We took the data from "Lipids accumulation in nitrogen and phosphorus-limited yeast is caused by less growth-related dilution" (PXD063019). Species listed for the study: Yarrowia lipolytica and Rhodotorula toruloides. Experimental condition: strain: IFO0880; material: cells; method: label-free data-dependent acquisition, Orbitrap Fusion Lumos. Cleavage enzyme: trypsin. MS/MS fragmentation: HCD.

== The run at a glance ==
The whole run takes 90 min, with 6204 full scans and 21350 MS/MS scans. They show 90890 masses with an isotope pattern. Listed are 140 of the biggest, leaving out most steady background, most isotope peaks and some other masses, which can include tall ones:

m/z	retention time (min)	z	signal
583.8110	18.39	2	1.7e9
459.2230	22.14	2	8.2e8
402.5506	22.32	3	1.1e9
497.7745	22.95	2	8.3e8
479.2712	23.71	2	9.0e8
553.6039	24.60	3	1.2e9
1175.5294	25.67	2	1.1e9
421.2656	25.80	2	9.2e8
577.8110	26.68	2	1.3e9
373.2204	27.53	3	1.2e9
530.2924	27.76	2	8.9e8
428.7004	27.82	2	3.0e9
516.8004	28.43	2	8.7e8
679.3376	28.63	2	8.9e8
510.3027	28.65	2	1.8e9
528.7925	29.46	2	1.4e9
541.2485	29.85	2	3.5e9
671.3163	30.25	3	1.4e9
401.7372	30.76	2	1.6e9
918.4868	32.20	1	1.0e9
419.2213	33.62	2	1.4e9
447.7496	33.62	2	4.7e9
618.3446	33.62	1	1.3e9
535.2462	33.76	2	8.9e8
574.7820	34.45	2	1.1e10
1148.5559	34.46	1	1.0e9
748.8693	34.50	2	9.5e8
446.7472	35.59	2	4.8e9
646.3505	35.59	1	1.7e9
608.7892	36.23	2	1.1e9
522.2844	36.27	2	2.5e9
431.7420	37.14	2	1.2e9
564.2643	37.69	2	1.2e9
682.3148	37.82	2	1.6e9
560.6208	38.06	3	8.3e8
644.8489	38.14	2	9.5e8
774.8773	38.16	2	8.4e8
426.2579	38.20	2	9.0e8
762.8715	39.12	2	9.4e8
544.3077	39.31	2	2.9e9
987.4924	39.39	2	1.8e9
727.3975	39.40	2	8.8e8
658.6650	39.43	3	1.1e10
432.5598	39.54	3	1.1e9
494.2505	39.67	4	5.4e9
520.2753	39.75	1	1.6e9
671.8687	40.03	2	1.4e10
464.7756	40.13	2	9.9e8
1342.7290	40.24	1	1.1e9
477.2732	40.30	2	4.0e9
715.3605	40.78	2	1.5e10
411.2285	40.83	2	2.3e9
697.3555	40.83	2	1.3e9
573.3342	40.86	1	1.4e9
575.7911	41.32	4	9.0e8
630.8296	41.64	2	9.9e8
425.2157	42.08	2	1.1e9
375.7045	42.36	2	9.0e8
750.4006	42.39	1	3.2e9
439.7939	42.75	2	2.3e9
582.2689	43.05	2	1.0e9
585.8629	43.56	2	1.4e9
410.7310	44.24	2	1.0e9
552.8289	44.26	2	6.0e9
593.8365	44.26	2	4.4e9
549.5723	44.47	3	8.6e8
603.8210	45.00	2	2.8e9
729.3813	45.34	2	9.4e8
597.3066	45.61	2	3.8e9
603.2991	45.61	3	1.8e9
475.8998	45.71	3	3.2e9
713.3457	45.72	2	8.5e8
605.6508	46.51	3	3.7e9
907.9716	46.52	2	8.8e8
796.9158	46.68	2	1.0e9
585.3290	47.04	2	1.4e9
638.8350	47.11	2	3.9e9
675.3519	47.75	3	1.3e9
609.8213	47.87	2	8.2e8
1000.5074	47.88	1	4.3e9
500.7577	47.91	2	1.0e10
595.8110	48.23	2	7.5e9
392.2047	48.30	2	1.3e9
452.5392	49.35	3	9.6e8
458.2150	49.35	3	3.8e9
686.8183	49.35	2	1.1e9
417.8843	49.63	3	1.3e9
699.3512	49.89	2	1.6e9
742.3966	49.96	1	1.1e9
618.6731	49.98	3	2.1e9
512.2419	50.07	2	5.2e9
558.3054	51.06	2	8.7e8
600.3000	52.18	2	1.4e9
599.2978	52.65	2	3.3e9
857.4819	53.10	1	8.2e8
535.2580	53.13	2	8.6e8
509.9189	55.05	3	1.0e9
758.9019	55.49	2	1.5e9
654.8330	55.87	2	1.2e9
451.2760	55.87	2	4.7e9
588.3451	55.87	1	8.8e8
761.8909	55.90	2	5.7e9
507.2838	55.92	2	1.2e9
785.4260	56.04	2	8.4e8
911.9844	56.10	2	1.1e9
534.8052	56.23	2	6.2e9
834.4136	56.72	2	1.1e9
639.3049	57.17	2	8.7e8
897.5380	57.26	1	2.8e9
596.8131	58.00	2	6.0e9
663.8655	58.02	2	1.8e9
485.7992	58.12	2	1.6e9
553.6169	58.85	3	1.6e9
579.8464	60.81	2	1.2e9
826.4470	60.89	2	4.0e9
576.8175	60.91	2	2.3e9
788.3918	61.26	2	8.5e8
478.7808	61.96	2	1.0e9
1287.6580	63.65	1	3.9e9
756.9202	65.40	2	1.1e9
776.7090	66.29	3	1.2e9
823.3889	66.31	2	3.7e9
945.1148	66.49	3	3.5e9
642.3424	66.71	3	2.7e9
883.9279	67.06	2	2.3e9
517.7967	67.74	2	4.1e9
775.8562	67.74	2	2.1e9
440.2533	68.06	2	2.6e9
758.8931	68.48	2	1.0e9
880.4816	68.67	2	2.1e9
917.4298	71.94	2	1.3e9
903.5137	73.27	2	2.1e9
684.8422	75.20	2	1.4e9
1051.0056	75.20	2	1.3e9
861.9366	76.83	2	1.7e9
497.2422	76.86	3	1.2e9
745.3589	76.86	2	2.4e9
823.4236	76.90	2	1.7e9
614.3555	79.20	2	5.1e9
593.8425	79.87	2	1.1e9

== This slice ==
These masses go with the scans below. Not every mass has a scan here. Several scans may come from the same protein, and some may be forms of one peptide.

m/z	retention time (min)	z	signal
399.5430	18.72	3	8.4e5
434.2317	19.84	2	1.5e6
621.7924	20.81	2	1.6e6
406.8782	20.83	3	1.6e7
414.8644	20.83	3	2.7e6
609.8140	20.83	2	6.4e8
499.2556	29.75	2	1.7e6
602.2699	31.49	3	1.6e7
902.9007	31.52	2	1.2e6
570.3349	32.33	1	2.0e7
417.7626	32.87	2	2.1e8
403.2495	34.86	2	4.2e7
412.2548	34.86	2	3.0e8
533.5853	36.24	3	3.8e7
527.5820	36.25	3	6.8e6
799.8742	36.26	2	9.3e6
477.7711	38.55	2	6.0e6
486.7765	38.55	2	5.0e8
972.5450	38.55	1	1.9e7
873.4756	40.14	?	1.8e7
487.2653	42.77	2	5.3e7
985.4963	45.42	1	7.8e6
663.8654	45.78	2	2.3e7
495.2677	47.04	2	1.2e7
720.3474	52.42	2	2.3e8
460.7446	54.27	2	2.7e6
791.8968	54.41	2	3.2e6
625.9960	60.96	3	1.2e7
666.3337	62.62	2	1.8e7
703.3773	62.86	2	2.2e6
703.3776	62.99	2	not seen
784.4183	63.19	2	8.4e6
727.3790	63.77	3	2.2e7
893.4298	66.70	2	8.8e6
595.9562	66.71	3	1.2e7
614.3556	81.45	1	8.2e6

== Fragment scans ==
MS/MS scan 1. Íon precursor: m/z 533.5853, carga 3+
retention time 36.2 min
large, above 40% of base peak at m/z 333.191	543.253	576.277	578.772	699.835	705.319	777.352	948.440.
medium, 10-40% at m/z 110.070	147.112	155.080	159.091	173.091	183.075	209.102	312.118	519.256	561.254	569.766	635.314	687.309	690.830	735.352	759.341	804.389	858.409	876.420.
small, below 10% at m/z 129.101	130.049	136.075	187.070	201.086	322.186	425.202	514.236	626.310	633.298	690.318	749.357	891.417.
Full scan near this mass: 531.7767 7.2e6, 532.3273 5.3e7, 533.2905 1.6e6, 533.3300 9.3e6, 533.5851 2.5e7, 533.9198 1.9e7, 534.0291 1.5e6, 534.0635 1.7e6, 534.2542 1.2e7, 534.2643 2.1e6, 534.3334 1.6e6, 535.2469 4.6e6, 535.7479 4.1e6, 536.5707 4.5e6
Rank 1: EAELAHGSVEGGEWK
Estimated confidence: 99%
From: Actin cytoskeleton organization protein (FGENESH: predicted gene_7.191, A0A0K3CHD2)
Ion assignments: immonium H 110.070, y1-H2O+ 129.101, y1+ 147.112, immonium W 159.091, a2+ 173.091, b2-H2O+ 183.075, int(EG) 187.070, b2+ 201.086, int(AH) 209.102, b3-H2O+ 312.118, int(LAH) 322.186, y2+ 333.191, b4-H2O+ 425.202, y4+ 519.256, y10++ 543.253, y11-H2O++ 569.766, y5+ 576.277, y11++ 578.772, y12-H2O++ 626.310, b6-H2O+ 633.298, y12++ 635.314, y6-H2O+ 687.309, b7-H2O+ 690.318, y13-H2O++ 690.830, y13++ 699.835, y6+ 705.319, y14++ 735.352, b8-H2O+ 777.352, y7+ 804.389, b9-H2O+ 876.420, y8+ 891.417, y9+ 948.440

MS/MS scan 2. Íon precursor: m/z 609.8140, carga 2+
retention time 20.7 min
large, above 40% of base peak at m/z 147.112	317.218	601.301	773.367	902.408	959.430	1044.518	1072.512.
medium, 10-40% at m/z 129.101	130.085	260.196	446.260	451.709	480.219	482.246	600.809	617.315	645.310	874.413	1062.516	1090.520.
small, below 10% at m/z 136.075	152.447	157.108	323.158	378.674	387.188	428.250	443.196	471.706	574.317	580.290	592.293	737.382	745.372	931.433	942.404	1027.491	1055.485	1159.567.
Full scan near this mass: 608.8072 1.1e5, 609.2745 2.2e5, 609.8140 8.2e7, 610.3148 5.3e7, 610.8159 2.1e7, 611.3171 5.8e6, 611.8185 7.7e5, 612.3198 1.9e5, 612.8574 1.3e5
Rank 1: RGGPNYQEGLK
Estimated confidence: 99%
From: ATP-citrate synthase (FGENESH: predicted gene_11.31, A0A0K3CJ29)
Ion assignments: y1-H2O+ 129.101, y1-NH3+ 130.085, immonium Y 136.075, y1+ 147.112, y2+ 260.196, y3+ 317.218, b6++ 323.158, b7-NH3++ 378.674, b7++ 387.188, y4-H2O+ 428.250, b8-NH3++ 443.196, y4+ 446.260, b8++ 451.709, b9-NH3++ 471.706, b9++ 480.219, b5+ 482.246, y5+ 574.317, parent-H2O++ 600.809, parent-NH3++ 601.301, a6+ 617.315, b6+ 645.310, y6+ 737.382, a7+ 745.372, b7+ 773.367, a8+ 874.413, b8+ 902.408, a9+ 931.433, b9-NH3+ 942.404, b9+ 959.430, y10-H2O+ 1044.518, b10-NH3+ 1055.485, y10+ 1062.516, b10+ 1072.512

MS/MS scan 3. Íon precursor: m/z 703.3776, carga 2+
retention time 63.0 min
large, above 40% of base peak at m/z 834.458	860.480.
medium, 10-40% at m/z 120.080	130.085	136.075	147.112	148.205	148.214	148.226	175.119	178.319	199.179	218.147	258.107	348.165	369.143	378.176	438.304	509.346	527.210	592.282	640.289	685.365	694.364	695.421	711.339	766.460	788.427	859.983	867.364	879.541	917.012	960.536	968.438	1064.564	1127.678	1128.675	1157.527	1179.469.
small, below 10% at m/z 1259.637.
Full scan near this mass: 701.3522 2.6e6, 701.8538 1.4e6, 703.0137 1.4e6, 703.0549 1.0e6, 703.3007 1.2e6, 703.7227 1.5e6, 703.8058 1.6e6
Rank 1: KPIVAWAIGTC[Trioxidation]AK
Estimated confidence: 90%
From: ATP-citrate synthase (FGENESH: predicted gene_11.31, A0A0K3CJ29)
Ion assignments: y1-NH3+ 130.085, y1+ 147.112, y2+ 218.147, y3+ 369.143, b4+ 438.304, b5+ 509.346, y5+ 527.210, y6+ 640.289, parent-H2O++ 694.364, b6+ 695.421, y7+ 711.339, b7+ 766.460, b8+ 879.541, y9+ 968.438, b12+ 1259.637

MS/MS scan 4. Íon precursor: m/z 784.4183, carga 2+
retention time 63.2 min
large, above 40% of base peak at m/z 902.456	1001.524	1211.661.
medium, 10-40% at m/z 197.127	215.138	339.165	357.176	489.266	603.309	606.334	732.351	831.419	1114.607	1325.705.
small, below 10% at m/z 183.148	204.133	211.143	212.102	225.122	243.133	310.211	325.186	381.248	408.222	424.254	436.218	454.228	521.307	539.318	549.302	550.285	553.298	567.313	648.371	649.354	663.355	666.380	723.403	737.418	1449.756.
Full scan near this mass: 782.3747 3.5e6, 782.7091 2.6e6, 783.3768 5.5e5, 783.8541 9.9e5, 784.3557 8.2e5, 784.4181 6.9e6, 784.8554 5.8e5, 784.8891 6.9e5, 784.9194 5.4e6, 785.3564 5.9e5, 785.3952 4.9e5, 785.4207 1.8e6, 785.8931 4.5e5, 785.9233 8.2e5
Rank 1: EINPLVAVENPSTGK
Estimated confidence: 99%
From: ATP-citrate synthase (FGENESH: predicted gene_11.31, A0A0K3CJ29)
Ion assignments: int(PL-CO) 183.148, y2+ 204.133, int(PL) 211.143, int(NP) 212.102, a2+ 215.138, b2-H2O+ 225.122, b2+ 243.133, int(PLV) 310.211, int(INP) 325.186, b3-H2O+ 339.165, b3+ 357.176, int(PLVA) 381.248, int(NPLV) 424.254, b4-H2O+ 436.218, b4+ 454.228, y5+ 489.266, a5+ 539.318, b5-H2O+ 549.302, b5-NH3+ 550.285, b5+ 567.313, y6+ 603.309, y12++ 606.334, b6-H2O+ 648.371, b6-NH3+ 649.354, y13++ 663.355, b6+ 666.380, y7+ 732.351, b7+ 737.418, y8+ 831.419, y9+ 902.456, y10+ 1001.524, y11+ 1114.607, y12+ 1211.661, y13+ 1325.705

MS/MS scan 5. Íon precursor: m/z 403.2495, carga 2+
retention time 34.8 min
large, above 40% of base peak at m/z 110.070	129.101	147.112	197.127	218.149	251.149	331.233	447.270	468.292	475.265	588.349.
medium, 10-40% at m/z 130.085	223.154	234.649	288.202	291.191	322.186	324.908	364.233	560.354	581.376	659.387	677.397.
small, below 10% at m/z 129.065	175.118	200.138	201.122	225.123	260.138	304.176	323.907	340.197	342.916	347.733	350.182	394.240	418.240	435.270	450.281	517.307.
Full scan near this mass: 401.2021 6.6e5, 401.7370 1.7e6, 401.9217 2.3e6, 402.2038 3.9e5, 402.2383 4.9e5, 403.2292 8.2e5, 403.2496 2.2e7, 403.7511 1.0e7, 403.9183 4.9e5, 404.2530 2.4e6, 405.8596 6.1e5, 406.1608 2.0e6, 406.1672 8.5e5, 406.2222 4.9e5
Rank 1: [Glu->pyro-Glu]-EILHLAK
Estimated confidence: 90%
From: ATP-citrate synthase (FGENESH: predicted gene_11.31, A0A0K3CJ29)
Ion assignments: immonium H 110.070, y1-H2O+ 129.101, y1-NH3+ 130.085, y1+ 147.112, a2+ 197.127, y2-H2O+ 200.138, y2-NH3+ 201.122, y2+ 218.149, int(LH-CO) 223.154, b2+ 225.123, y4++ 234.649, int(LH) 251.149, y5++ 291.191, int(HLA) 322.186, y3+ 331.233, y6++ 347.733, int(ILH) 364.233, parent-H2O++ 394.240, int(LHLA) 435.270, a4+ 447.270, y4-H2O+ 450.281, y4+ 468.292, b4+ 475.265, a5+ 560.354, y5+ 581.376, b5+ 588.349, b6+ 659.387

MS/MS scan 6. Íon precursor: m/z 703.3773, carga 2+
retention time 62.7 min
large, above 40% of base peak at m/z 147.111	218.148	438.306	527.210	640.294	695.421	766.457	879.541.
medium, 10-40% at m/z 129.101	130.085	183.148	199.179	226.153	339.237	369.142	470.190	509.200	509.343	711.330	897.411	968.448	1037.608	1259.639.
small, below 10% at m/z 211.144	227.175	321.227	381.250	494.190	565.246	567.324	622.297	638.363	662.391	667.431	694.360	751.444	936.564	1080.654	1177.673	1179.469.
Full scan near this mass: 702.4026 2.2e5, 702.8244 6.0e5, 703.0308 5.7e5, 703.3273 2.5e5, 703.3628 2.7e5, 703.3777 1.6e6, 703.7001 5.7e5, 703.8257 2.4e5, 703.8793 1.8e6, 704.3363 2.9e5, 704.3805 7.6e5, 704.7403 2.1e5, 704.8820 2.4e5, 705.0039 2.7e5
Same precursor as scan 3 and at about the same time. Shared peaks include scan 3's b12+, y1+, y2+, y3+, y5+, y6+, y7+ and y9+.
Rank 1: KPIVAWAIGTC[Trioxidation]AK
Estimated confidence: 90%
From: ATP-citrate synthase (FGENESH: predicted gene_11.31, A0A0K3CJ29)
Ion assignments: y1-H2O+ 129.101, y1-NH3+ 130.085, y1+ 147.111, int(PI-CO) 183.148, int(PI) 211.144, y2+ 218.148, b2+ 226.153, b3-H2O+ 321.227, b3+ 339.237, y3+ 369.142, int(PIVA) 381.250, b4+ 438.306, y4+ 470.190, y5-H2O+ 509.200, b5+ 509.343, y5+ 527.210, int(PIVAW) 567.324, int(PIVAWA) 638.363, y6+ 640.294, b6+ 695.421, y7+ 711.330, b7+ 766.457, b8+ 879.541, y8+ 897.411, b9+ 936.564, y9+ 968.448, b10+ 1037.608, b12+ 1259.639

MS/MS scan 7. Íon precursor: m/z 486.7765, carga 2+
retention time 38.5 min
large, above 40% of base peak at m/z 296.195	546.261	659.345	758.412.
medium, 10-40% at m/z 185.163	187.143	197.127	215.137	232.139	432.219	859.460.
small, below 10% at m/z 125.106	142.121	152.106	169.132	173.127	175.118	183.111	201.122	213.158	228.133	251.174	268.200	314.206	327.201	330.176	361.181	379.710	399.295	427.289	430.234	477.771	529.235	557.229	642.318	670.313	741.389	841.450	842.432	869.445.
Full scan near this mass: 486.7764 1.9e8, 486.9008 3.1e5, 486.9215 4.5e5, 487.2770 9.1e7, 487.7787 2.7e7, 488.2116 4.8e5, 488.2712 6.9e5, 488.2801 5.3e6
Rank 1: LTVLNAEGR
Estimated confidence: 99%
From: ATP-citrate synthase (FGENESH: predicted gene_11.31, A0A0K3CJ29)
Ion assignments: int(TV-CO) 173.127, y1+ 175.118, int(TV-H2O) 183.111, int(VL-CO) 185.163, a2+ 187.143, b2-H2O+ 197.127, int(TV) 201.122, int(VL) 213.158, b2+ 215.137, int(LN) 228.133, y2+ 232.139, b3-H2O+ 296.195, b3+ 314.206, int(VLN) 327.201, y6++ 330.176, y3+ 361.181, y7++ 379.710, a4+ 399.295, b4+ 427.289, y8++ 430.234, y4+ 432.219, parent-H2O++ 477.771, y5-NH3+ 529.235, y5+ 546.261, y6-NH3+ 642.318, y6+ 659.345, y7-NH3+ 741.389, y7+ 758.412, y8-H2O+ 841.450, y8-NH3+ 842.432, y8+ 859.460

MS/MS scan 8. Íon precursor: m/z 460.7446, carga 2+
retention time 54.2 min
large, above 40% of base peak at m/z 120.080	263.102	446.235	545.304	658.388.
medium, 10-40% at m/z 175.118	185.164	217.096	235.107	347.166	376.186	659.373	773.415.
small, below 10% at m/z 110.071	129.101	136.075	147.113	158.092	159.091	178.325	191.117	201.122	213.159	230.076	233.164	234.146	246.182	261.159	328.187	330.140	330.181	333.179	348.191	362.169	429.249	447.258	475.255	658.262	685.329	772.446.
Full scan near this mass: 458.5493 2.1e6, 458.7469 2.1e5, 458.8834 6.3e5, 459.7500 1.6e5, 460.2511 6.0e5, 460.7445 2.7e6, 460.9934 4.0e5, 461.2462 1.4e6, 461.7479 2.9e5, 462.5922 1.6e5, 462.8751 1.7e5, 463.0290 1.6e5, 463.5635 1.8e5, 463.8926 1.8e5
Rank 1: FDLVVGDR
Estimated confidence: 99%
From: FGENESH: predicted gene_17.133 protein (FGENESH: predicted gene_17.133, A0A0K3CP68)
Ion assignments: immonium F 120.080, y1-NH3+ 158.092, y1+ 175.118, int(LV-CO) 185.164, int(LV) 213.159, a2+ 235.107, b2+ 263.102, int(DLV) 328.187, y3-NH3+ 330.140, y3+ 347.166, a3+ 348.191, b3+ 376.186, y4+ 446.235, a4+ 447.258, b4+ 475.255, y5+ 545.304, y6+ 658.388, y7+ 773.415

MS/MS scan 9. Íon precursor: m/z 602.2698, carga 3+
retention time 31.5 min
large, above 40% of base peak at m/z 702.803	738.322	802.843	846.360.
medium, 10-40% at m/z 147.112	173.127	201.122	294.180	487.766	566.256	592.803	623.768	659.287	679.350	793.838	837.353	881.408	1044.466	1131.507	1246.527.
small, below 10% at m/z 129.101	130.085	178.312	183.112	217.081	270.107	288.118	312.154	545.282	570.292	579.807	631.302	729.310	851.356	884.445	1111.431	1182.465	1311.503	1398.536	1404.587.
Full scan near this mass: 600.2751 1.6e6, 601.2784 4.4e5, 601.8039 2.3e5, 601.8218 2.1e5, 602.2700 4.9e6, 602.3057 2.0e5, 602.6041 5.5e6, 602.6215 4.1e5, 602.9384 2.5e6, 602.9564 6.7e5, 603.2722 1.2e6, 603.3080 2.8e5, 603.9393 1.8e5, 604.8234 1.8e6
Rank 1: LSEASADSYSDNRDFK
Estimated confidence: 99%
From: Actin cytoskeleton organization protein (FGENESH: predicted gene_7.191, A0A0K3CHD2)
Ion assignments: y1-H2O+ 129.101, y1-NH3+ 130.085, y1+ 147.112, a2+ 173.127, b2-H2O+ 183.112, b2+ 201.122, int(SE) 217.081, int(SEA-H2O) 270.107, int(SEA) 288.118, y2+ 294.180, b3-H2O+ 312.154, y9++ 566.256, y10++ 623.768, y11++ 659.287, y5+ 679.350, y12++ 702.803, y13-H2O++ 729.310, y13++ 738.322, y14-H2O++ 793.838, y14++ 802.843, y15-H2O++ 837.353, y15++ 846.360, y7+ 881.408, y8+ 1044.466, y9+ 1131.507, y10+ 1246.527, y12+ 1404.587

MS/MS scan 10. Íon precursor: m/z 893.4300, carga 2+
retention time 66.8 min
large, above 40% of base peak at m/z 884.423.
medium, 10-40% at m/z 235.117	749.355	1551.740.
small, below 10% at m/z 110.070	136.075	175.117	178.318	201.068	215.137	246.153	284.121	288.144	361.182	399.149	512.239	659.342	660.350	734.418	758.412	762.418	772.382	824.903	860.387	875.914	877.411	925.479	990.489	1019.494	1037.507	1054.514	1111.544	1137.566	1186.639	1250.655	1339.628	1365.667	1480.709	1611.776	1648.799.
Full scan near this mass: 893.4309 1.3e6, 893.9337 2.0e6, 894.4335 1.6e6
Rank 1: HPADDIFIQPFNTDR
Estimated confidence: 99%
From: ATP-citrate synthase (FGENESH: predicted gene_11.31, A0A0K3CJ29)
Ion assignments: immonium H 110.070, y1+ 175.117, b2+ 235.117, int(PAD) 284.121, b3-H2O+ 288.144, int(PADD) 399.149, y6+ 749.355, y14++ 824.903, y7-NH3+ 860.387, y7+ 877.411, parent-H2O++ 884.423, y8+ 990.489, b9-H2O+ 1019.494, b9+ 1037.507, y9+ 1137.566, y10+ 1250.655, y11+ 1365.667, y12+ 1480.709, y13+ 1551.740, y14+ 1648.799

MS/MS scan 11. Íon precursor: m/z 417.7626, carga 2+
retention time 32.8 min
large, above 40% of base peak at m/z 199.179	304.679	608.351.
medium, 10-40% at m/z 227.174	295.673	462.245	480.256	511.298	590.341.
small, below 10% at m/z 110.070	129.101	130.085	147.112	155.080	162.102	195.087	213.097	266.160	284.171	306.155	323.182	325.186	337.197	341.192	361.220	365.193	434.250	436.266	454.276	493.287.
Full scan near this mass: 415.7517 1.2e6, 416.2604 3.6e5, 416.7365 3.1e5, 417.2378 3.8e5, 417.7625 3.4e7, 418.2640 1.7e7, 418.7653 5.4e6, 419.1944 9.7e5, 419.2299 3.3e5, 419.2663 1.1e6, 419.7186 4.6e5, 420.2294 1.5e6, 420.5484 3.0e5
Rank 1: LIPGIGHK
Estimated confidence: 99%
From: ATP-citrate synthase (FGENESH: predicted gene_11.31, A0A0K3CJ29)
Ion assignments: immonium H 110.070, y1-H2O+ 129.101, y1-NH3+ 130.085, y1+ 147.112, int(PG) 155.080, int(GH) 195.087, a2+ 199.179, b2+ 227.174, y2-H2O+ 266.160, y2+ 284.171, y6++ 304.679, y3-H2O+ 323.182, int(PGIG) 325.186, y3+ 341.192, y7++ 361.220, int(GIGH) 365.193, y4-H2O+ 436.266, y4+ 454.276, int(PGIGH) 462.245, y5+ 511.298, y6+ 608.351

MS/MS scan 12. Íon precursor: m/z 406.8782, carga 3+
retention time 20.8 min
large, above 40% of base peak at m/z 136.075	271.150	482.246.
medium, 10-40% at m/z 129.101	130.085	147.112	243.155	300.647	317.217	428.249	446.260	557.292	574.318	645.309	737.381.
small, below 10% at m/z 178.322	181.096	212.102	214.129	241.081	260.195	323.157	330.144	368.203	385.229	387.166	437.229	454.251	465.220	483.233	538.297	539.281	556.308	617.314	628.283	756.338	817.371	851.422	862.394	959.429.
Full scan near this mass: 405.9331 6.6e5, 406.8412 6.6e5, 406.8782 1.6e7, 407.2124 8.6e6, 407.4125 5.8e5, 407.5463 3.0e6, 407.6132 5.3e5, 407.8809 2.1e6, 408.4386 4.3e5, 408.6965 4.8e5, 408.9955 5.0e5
Same neutral mass as scan 2, in a different charge state and at about the same time. Shared peaks include that scan's b6++, b9+, y1+, y2+, y3+, y4+, y5+ and y6+.
Rank 1: RGGPNYQEGLK
Estimated confidence: 99%
From: ATP-citrate synthase (FGENESH: predicted gene_11.31, A0A0K3CJ29)
Ion assignments: y1-H2O+ 129.101, y1-NH3+ 130.085, immonium Y 136.075, y1+ 147.112, int(PN) 212.102, b2+ 214.129, a3+ 243.155, y2+ 260.195, b3+ 271.150, y3+ 317.217, b6++ 323.157, b4+ 368.203, y4-H2O+ 428.249, y4+ 446.260, a5+ 454.251, b5-NH3+ 465.220, b5+ 482.246, y5-H2O+ 556.308, y5-NH3+ 557.292, y5+ 574.318, a6+ 617.314, b6-NH3+ 628.283, b6+ 645.309, y6+ 737.381, b7-NH3+ 756.338, y7+ 851.422, b9+ 959.429

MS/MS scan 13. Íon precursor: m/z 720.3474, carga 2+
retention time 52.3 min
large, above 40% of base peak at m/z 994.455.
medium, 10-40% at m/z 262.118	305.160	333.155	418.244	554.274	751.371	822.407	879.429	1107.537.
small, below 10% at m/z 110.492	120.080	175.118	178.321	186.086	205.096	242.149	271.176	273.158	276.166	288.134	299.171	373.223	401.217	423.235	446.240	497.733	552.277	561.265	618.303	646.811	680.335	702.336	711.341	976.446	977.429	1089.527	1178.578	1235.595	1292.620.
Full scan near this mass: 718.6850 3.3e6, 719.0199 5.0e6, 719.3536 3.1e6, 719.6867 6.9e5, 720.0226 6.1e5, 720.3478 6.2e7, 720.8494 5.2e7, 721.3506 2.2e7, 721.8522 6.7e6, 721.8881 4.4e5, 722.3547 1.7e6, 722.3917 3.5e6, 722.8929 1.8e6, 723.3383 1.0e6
Rank 1: FGGALDGAAQEFTR
Estimated confidence: 99%
From: ATP-citrate synthase (FGENESH: predicted gene_11.31, A0A0K3CJ29)
Ion assignments: immonium F 120.080, y1+ 175.118, int(GGA) 186.086, b2+ 205.096, int(GAL) 242.149, b3+ 262.118, y2+ 276.166, int(GGAL) 299.171, a4+ 305.160, b4+ 333.155, a5+ 418.244, y3+ 423.235, b5+ 446.240, y9++ 497.733, y4+ 552.277, y10++ 554.274, b6+ 561.265, y12++ 618.303, y13++ 646.811, y5+ 680.335, parent-H2O++ 711.341, y6+ 751.371, y7+ 822.407, y8+ 879.429, y9-H2O+ 976.446, y9-NH3+ 977.429, y9+ 994.455, y10-H2O+ 1089.527, y10+ 1107.537, y11+ 1178.578, y12+ 1235.595, y13+ 1292.620

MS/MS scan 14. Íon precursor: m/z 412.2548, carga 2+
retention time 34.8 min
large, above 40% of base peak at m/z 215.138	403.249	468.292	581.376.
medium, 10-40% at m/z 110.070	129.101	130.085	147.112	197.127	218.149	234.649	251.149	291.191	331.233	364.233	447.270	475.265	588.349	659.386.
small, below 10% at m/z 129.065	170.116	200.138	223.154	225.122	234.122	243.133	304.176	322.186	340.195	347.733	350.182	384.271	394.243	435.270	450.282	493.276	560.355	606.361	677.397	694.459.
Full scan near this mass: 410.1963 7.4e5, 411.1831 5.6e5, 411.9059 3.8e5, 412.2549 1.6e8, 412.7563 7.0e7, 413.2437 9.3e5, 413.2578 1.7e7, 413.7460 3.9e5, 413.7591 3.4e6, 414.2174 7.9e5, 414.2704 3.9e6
Relative to scan 5, the neutral mass is about 18.01 Da heavier. Recurring here: that scan's y1+, y2+, y3+, y4+, y4++, y5+, y5++ and y6++. Moved by the same mass: that scan's b2+ to 243.133, b4+ to 493.276, b5+ to 606.361, b6+ to 677.397.
Rank 1: EILHLAK
Estimated confidence: 95%
From: ATP-citrate synthase (FGENESH: predicted gene_11.31, A0A0K3CJ29)
Ion assignments: immonium H 110.070, y1-H2O+ 129.101, y1-NH3+ 130.085, y1+ 147.112, y2-H2O+ 200.138, a2+ 215.138, y2+ 218.149, int(LH-CO) 223.154, b2-H2O+ 225.122, y4++ 234.649, b2+ 243.133, int(LH) 251.149, y5++ 291.191, int(HLA) 322.186, y3+ 331.233, y6++ 347.733, int(ILH) 364.233, parent-H2O++ 403.249, int(LHLA) 435.270, y4-H2O+ 450.282, y4+ 468.292, b4-H2O+ 475.265, b4+ 493.276, y5+ 581.376, b5-H2O+ 588.349, b5+ 606.361, b6-H2O+ 659.386, b6+ 677.397, y6+ 694.459

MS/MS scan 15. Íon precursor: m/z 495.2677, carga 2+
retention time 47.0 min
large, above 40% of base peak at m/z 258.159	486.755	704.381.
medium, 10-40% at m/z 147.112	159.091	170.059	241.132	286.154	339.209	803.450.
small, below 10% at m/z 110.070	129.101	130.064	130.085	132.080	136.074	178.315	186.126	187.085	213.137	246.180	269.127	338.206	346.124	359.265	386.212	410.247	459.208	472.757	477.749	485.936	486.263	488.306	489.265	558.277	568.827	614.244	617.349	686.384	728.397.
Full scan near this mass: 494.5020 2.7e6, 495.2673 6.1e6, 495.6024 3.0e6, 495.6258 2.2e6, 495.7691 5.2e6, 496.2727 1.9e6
Rank 1: WVSEELVK
Estimated confidence: 99%
From: Probable electron transfer flavoprotein subunit alpha (RHTO0S_09e00166g, A0A061BB11)
Ion assignments: y1-H2O+ 129.101, y1-NH3+ 130.085, y1+ 147.112, immonium W 159.091, y2+ 246.180, a2+ 258.159, b2+ 286.154, int(SEE) 346.124, y3+ 359.265, int(SEEL) 459.208, parent-H2O++ 486.263, parent-NH3++ 486.755, y4+ 488.306, y5+ 617.349, y6+ 704.381, y7+ 803.450

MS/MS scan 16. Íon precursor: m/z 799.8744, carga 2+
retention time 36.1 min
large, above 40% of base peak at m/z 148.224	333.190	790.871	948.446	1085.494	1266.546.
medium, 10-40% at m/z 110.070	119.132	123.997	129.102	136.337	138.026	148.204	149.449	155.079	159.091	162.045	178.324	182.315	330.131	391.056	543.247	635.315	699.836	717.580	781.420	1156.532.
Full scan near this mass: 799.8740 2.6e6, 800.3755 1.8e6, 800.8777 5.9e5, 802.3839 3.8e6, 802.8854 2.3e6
Same neutral mass as scan 1, at another charge and at about the same time. The peaks in common include scan 1's y2+, y9+, y10++, y12++ and y13++.
Rank 1: EAELAHGSVEGGEWK
Estimated confidence: 90%
From: Actin cytoskeleton organization protein (FGENESH: predicted gene_7.191, A0A0K3CHD2)
Ion assignments: immonium H 110.070, y1-H2O+ 129.102, immonium W 159.091, b3+ 330.131, y2+ 333.190, y10++ 543.247, y12++ 635.315, y13++ 699.836, parent-H2O++ 790.871, y9+ 948.446, y10+ 1085.494, y11+ 1156.532, b13+ 1266.546

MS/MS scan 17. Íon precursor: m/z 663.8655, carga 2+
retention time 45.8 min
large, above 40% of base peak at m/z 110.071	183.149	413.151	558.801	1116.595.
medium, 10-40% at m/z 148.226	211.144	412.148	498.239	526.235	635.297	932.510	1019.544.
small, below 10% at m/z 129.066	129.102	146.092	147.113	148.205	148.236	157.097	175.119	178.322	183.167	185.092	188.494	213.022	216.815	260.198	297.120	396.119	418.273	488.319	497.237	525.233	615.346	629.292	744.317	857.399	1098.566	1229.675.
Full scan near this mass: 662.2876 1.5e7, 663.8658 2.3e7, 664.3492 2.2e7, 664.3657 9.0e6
Rank 1: PLPSSTQQDILK
Estimated confidence: 95%
Also possible: PIPSSTQQDILK (confidence 5%)
These differ only by I and L, which have the same mass.
From: Actin cytoskeleton organization protein (FGENESH: predicted gene_7.191, A0A0K3CHD2)
Ion assignments, assuming the first: y1-H2O+ 129.102, y1+ 147.113, int(PS-CO) 157.097, a2+ 183.149, int(PS) 185.092, b2+ 211.144, y2+ 260.198, y10++ 558.801, y11++ 615.346, int(PSSTQQ) 629.292, y8+ 932.510, y9+ 1019.544, y10+ 1116.595, y11+ 1229.675

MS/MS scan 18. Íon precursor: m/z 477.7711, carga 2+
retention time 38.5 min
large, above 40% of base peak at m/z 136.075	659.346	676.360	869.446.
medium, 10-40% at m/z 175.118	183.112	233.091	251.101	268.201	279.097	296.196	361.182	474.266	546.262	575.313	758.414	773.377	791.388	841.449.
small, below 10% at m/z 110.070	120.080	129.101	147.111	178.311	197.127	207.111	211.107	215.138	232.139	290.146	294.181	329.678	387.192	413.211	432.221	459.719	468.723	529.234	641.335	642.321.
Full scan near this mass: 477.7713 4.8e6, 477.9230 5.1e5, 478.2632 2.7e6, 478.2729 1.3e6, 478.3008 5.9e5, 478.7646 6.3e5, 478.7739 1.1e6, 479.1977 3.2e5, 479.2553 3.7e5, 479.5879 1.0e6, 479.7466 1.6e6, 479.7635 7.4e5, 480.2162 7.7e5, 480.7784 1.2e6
Compared with scan 7, this peptide measures about 18.01 Da lighter. Shared peaks include that scan's y1+, y2+, y3+, y4+, y5+, y6+ and y7+. Moved by the same mass: that scan's b2+ to 197.127, b3+ to 296.196, y8+ to 841.449.
Rank 1: LT[Dehydrated]VLNAEGR
Estimated confidence: 90%
From: ATP-citrate synthase (FGENESH: predicted gene_11.31, A0A0K3CJ29)
Ion assignments: y1+ 175.118, b2+ 197.127, y2+ 232.139, a3+ 268.201, b3+ 296.196, y3+ 361.182, y4+ 432.221, y5-NH3+ 529.234, y5+ 546.262, y6-H2O+ 641.335, y6-NH3+ 642.321, y6+ 659.346, y7+ 758.414, y8+ 841.449

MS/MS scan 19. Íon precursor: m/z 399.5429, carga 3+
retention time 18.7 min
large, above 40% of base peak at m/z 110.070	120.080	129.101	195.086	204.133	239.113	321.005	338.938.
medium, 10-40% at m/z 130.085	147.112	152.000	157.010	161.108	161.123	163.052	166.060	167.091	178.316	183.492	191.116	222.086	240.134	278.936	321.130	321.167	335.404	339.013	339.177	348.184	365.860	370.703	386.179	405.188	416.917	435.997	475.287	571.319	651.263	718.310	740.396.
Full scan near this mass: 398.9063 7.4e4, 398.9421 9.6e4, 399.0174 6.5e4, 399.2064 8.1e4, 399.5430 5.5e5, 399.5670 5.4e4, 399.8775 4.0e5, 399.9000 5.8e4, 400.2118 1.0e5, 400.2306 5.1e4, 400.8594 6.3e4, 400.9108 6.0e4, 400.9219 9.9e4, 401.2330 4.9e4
Rank 1: THFAAGHSALGK
Estimated confidence: 99%
From: Probable electron transfer flavoprotein subunit alpha (RHTO0S_09e00166g, A0A061BB11)
Ion assignments: immonium H 110.070, immonium F 120.080, y1-H2O+ 129.101, y1-NH3+ 130.085, y1+ 147.112, y2+ 204.133, b2+ 239.113, y11+++ 365.860, y8++ 370.703, b3+ 386.179, b8++ 405.188, y5+ 475.287, y8+ 740.396

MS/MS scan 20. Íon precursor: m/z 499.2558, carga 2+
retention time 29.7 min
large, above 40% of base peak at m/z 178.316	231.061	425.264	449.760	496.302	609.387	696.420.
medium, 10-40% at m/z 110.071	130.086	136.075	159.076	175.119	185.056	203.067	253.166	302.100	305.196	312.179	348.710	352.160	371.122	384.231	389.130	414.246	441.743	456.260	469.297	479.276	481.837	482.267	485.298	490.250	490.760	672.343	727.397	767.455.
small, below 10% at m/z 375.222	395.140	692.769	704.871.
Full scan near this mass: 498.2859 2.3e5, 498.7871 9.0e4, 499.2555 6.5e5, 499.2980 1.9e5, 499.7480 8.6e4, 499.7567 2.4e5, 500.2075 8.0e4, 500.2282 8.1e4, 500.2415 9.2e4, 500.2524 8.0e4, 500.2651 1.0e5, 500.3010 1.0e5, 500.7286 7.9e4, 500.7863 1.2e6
Rank 1: DDASLALHR
Estimated confidence: 99%
From: FGENESH: predicted gene_5.233 protein (FGENESH: predicted gene_5.233, A0A0K3CE26)
Ion assignments: immonium H 110.071, int(AS) 159.076, y1+ 175.119, a2+ 203.067, b2+ 231.061, b3+ 302.100, y5++ 305.196, y2+ 312.179, y6++ 348.710, b4-H2O+ 371.122, y7-H2O++ 375.222, y7++ 384.231, b4+ 389.130, y3+ 425.264, y8++ 441.743, y4-NH3+ 479.276, parent-H2O++ 490.250, y4+ 496.302, y5+ 609.387, y6+ 696.420, y7+ 767.455

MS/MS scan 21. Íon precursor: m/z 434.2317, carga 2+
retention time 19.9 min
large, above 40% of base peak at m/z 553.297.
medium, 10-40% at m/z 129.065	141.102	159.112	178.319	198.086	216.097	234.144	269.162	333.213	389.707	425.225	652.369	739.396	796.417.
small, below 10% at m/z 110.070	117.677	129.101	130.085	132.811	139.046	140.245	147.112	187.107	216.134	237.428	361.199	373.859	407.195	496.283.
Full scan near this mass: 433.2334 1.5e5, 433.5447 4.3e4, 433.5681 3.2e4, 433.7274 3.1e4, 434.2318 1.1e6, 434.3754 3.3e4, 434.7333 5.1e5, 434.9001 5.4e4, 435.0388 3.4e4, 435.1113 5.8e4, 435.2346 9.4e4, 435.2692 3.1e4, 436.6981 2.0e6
Rank 1: AGSVGYVSK
Estimated confidence: 99%
From: ATP-citrate synthase (FGENESH: predicted gene_11.31, A0A0K3CJ29)
Ion assignments: b2+ 129.065, y1-H2O+ 129.101, y1-NH3+ 130.085, y1+ 147.112, int(SV-CO) 159.112, int(SV) 187.107, b3-H2O+ 198.086, b3+ 216.097, y2-H2O+ 216.134, y2+ 234.144, y3+ 333.213, y7-H2O++ 361.199, y8-H2O++ 389.707, parent-H2O++ 425.225, y5+ 553.297, y6+ 652.369, y7+ 739.396, y8+ 796.417

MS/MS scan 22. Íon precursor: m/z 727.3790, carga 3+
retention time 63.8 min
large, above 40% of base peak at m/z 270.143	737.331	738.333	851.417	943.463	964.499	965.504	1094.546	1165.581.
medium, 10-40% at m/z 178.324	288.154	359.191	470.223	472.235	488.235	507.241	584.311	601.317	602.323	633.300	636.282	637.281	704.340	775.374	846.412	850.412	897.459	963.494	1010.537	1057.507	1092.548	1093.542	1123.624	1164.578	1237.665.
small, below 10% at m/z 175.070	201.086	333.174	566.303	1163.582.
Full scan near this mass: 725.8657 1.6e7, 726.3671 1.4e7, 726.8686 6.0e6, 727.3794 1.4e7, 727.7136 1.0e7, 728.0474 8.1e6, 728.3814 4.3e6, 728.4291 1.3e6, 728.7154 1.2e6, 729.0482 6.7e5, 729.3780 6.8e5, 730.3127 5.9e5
Rank 1: WAIARDPSIINPAAAPMSNGK
Estimated confidence: 90%
From: ATP-citrate synthase (FGENESH: predicted gene_11.31, A0A0K3CJ29)
Ion assignments: y10++ 472.235, y6+ 633.300, y7+ 704.340, y8+ 775.374, y9+ 846.412, b8+ 897.459, y10+ 943.463, b9+ 1010.537, y11+ 1057.507, b10+ 1123.624, b11+ 1237.665

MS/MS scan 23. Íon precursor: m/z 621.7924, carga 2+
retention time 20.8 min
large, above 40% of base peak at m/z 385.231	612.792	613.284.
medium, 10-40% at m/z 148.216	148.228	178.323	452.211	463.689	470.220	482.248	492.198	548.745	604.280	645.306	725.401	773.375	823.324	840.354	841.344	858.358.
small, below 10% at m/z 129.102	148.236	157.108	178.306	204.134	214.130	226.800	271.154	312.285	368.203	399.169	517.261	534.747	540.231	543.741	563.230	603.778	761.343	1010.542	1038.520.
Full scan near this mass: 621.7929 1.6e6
Compared with scan 2, this peptide measures about 23.96 Da heavier. Shared peaks include scan 2's b5+, b6+ and b7+. Shifted by that mass, divided by the ion's charge: scan 2's b8++ to 463.689, b9++ to 492.198, y4+ to 470.220, y6+ to 761.343.
Rank 1: RGGPNYQEGLK and an aluminium ion in place of three protons (+23.958 Da), position not fixed by the fragments
Estimated confidence: 90%
From: ATP-citrate synthase (FGENESH: predicted gene_11.31, A0A0K3CJ29)
Ion assignments: y1-H2O+ 129.102, b2+ 214.130, b3+ 271.154, b4+ 368.203, y4-H2O+ 452.211, b8++ 463.689, y4+ 470.220, b5+ 482.248, b9++ 492.198, y10-H2O++ 534.747, b10-NH3++ 540.231, y10++ 543.741, b10++ 548.745, parent-H2O++ 612.792, parent-NH3++ 613.284, b6+ 645.306, y6+ 761.343, b7+ 773.375, y7-NH3+ 858.358

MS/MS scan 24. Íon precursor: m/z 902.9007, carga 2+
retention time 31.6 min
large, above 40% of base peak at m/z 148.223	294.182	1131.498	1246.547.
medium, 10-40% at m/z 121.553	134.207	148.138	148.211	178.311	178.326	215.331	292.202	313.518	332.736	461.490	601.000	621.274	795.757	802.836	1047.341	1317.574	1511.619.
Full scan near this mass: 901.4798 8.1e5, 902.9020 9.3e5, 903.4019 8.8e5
The same neutral mass as scan 9, in a different charge state and at about the same time. Recurring here: that scan's y2+, y9+, y10+ and y14++.
Rank 1: LSEASADSYSDNRDFK
Estimated confidence: 90%
From: Actin cytoskeleton organization protein (FGENESH: predicted gene_7.191, A0A0K3CHD2)
Ion assignments: y2+ 294.182, y14++ 802.836, y9+ 1131.498, y10+ 1246.547, y11+ 1317.574, b14+ 1511.619

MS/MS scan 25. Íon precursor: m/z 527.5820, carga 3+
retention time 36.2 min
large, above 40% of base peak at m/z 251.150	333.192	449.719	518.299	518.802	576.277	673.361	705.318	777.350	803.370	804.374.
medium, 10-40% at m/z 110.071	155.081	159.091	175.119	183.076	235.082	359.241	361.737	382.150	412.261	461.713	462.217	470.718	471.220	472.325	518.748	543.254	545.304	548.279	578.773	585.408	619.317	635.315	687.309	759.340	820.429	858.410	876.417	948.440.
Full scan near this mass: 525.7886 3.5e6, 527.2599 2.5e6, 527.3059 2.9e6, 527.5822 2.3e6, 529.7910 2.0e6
Compared with scan 1, the neutral mass is about 18.01 Da lighter. Recurring here: scan 1's y2+, y5+, y6+, y9+, y10++, y11++ and y12++. Shifted by that mass: that scan's b2+ to 183.076.
Rank 1: [Glu->pyro-Glu]-EAELAHGSVEGGEWK
Estimated confidence: 55%
From: Actin cytoskeleton organization protein (FGENESH: predicted gene_7.191, A0A0K3CHD2), if the peptide is right
Ion assignments: immonium H 110.071, a2+ 155.081, immonium W 159.091, b2+ 183.076, y2+ 333.192, y10++ 543.254, y5+ 576.277, y11++ 578.773, y12++ 635.315, y6-H2O+ 687.309, y6+ 705.318, b8-H2O+ 759.340, b8+ 777.350, b9-H2O+ 858.410, b9+ 876.417, y9+ 948.440

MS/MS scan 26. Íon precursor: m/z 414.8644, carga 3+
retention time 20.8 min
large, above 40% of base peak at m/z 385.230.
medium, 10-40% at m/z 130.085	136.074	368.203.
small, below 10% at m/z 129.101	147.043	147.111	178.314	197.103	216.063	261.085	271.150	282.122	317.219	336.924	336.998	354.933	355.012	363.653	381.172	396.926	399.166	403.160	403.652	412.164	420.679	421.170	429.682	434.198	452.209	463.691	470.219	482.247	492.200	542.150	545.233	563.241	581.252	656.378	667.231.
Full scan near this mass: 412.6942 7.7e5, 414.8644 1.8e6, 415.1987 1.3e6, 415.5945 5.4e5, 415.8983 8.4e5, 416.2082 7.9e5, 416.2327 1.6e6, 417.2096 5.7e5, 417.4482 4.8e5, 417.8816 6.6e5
Same neutral mass as scan 23, in a different charge state and at about the same time. The peaks in common include that scan's b3+, b4+, b5+, b8++, b9++ and y4+.
Rank 1: RGGPNYQEGLK and an aluminium ion in place of three protons (+23.958 Da), position not fixed by the fragments
Estimated confidence: 90%
From: ATP-citrate synthase (FGENESH: predicted gene_11.31, A0A0K3CJ29)
Ion assignments: y1-H2O+ 129.101, y1-NH3+ 130.085, immonium Y 136.074, y1+ 147.111, b2-NH3+ 197.103, b3+ 271.150, y3+ 317.219, b4+ 368.203, y6++ 381.172, y7-NH3++ 429.682, y4-H2O+ 452.209, b8++ 463.691, y4+ 470.219, b5+ 482.247, b9++ 492.200, y5-NH3+ 581.252

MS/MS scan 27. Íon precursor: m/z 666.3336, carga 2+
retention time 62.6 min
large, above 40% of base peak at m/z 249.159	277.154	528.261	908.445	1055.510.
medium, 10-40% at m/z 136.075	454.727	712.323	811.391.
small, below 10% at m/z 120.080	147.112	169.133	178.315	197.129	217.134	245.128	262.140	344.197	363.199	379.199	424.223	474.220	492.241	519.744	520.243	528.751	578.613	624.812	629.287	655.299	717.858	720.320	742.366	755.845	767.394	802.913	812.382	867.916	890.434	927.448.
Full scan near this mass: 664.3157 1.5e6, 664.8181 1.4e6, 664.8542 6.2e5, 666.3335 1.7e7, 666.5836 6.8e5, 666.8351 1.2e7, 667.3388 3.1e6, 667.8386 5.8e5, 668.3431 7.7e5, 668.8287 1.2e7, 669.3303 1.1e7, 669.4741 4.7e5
Rank 1: YIFPVGYESTR
Estimated confidence: 99%
From: FGENESH: predicted gene_5.233 protein (FGENESH: predicted gene_5.233, A0A0K3CE26)
Ion assignments: immonium F 120.080, immonium Y 136.075, int(PV-CO) 169.133, int(PV) 197.129, int(FP-CO) 217.134, int(FP) 245.128, a2+ 249.159, b2+ 277.154, int(FPV) 344.197, y3+ 363.199, b3+ 424.223, y8++ 454.727, y4+ 492.241, y9-NH3++ 519.744, y9-NH3++ 13C 520.243, y9++ 528.261, y5+ 655.299, y6+ 712.323, y7+ 811.391, y8-H2O+ 890.434, y8+ 908.445, y9+ 1055.510

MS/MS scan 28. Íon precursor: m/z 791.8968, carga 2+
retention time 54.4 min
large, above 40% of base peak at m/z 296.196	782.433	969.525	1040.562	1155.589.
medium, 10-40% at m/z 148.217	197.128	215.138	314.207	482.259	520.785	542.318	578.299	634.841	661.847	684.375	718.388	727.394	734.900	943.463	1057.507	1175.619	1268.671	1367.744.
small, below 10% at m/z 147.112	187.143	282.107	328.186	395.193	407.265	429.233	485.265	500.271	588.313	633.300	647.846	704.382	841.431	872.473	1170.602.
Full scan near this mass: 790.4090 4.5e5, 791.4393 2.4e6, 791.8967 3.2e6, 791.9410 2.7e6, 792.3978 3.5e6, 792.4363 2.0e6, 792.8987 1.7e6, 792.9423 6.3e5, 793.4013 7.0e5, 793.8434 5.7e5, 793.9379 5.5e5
Against scan 22, the neutral mass is about 597.34 Da lighter. Shared peaks include scan 22's y6+, y10+ and y11+.
Rank 1: DPSIINPAAAPMSNGK
Estimated confidence: 90%
From: ATP-citrate synthase (FGENESH: predicted gene_11.31, A0A0K3CJ29)
Ion assignments: y1+ 147.112, b3-H2O+ 282.107, b4-H2O+ 395.193, y6+ 633.300, y10+ 943.463, y11+ 1057.507

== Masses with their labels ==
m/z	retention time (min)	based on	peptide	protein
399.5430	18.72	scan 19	THFAAGHSALGK	Probable electron transfer flavoprotein subunit alpha (A0A061BB11)
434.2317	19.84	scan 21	AGSVGYVSK	ATP-citrate synthase (A0A0K3CJ29)
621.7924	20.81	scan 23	RGGPNYQEGLK, carrying an aluminium ion in place of three protons (+23.958 Da) at an undetermined site	ATP-citrate synthase (A0A0K3CJ29)
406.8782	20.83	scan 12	RGGPNYQEGLK	ATP-citrate synthase (A0A0K3CJ29)
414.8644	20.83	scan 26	RGGPNYQEGLK + an aluminium ion in place of three protons (+23.958 Da) (site open)	ATP-citrate synthase (A0A0K3CJ29)
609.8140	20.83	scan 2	RGGPNYQEGLK	ATP-citrate synthase (A0A0K3CJ29)
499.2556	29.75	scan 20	DDASLALHR	FGENESH: predicted gene_5.233 protein (A0A0K3CE26)
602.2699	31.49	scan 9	LSEASADSYSDNRDFK	Actin cytoskeleton organization protein (A0A0K3CHD2)
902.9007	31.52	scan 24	LSEASADSYSDNRDFK	Actin cytoskeleton organization protein (A0A0K3CHD2)
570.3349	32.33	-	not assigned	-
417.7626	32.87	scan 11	LIPGIGHK	ATP-citrate synthase (A0A0K3CJ29)
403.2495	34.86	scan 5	[Glu->pyro-Glu]-EILHLAK	ATP-citrate synthase (A0A0K3CJ29)
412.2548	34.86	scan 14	EILHLAK	ATP-citrate synthase (A0A0K3CJ29)
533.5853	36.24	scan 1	EAELAHGSVEGGEWK	Actin cytoskeleton organization protein (A0A0K3CHD2)
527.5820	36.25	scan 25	[Glu->pyro-Glu]-EAELAHGSVEGGEWK (uncertain)	Actin cytoskeleton organization protein (A0A0K3CHD2), if the peptide is right
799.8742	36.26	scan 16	EAELAHGSVEGGEWK	Actin cytoskeleton organization protein (A0A0K3CHD2)
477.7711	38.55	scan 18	LT[Dehydrated]VLNAEGR	ATP-citrate synthase (A0A0K3CJ29)
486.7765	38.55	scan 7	LTVLNAEGR	ATP-citrate synthase (A0A0K3CJ29)
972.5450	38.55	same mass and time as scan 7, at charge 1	LTVLNAEGR	ATP-citrate synthase (A0A0K3CJ29)
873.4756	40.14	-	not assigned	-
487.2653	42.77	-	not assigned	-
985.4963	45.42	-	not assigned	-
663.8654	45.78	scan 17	PLPSSTQQDILK	Actin cytoskeleton organization protein (A0A0K3CHD2)
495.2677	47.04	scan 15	WVSEELVK	Probable electron transfer flavoprotein subunit alpha (A0A061BB11)
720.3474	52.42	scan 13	FGGALDGAAQEFTR	ATP-citrate synthase (A0A0K3CJ29)
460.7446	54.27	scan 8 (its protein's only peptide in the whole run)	FDLVVGDR	FGENESH: predicted gene_17.133 protein (A0A0K3CP68) (rests on one peptide)
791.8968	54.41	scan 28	DPSIINPAAAPMSNGK	ATP-citrate synthase (A0A0K3CJ29)
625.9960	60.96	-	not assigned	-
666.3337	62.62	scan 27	YIFPVGYESTR	FGENESH: predicted gene_5.233 protein (A0A0K3CE26)
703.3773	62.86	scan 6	KPIVAWAIGTC[Trioxidation]AK	ATP-citrate synthase (A0A0K3CJ29)
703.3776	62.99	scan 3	KPIVAWAIGTC[Trioxidation]AK	ATP-citrate synthase (A0A0K3CJ29)
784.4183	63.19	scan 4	EINPLVAVENPSTGK	ATP-citrate synthase (A0A0K3CJ29)
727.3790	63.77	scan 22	WAIARDPSIINPAAAPMSNGK	ATP-citrate synthase (A0A0K3CJ29)
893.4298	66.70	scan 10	HPADDIFIQPFNTDR	ATP-citrate synthase (A0A0K3CJ29)
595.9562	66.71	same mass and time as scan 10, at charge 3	HPADDIFIQPFNTDR	ATP-citrate synthase (A0A0K3CJ29)
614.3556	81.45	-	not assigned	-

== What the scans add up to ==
- Scans 1, 9, 16, 17 and 24: 3 peptides of Actin cytoskeleton organization protein (FGENESH: predicted gene_7.191, A0A0K3CHD2). These scans cover residues 73-84, 307-321 and 707-722 of its 951 residues. Scan 25 may belong here too.
- Scans 2, 3, 4, 5, 6, 7, 10, 11, 12, 13, 14, 18, 21, 22, 23, 26 and 28: 11 peptides of ATP-citrate synthase (FGENESH: predicted gene_11.31, A0A0K3CJ29). These scans cover residues 217-231, 255-275, 314-322, 428-438, 658-664, 704-712, 788-800, 985-998, 1019-1026 and 1136-1150 of its 1157 residues.
- Scans 15 and 19: 2 peptides of Probable electron transfer flavoprotein subunit alpha (RHTO0S_09e00166g, A0A061BB11). These scans cover residues 114-125 and 208-215 of its 345 residues.
- Scans 20 and 27: 2 peptides of FGENESH: predicted gene_5.233 protein (FGENESH: predicted gene_5.233, A0A0K3CE26). These scans cover residues 113-121 and 485-495 of its 760 residues.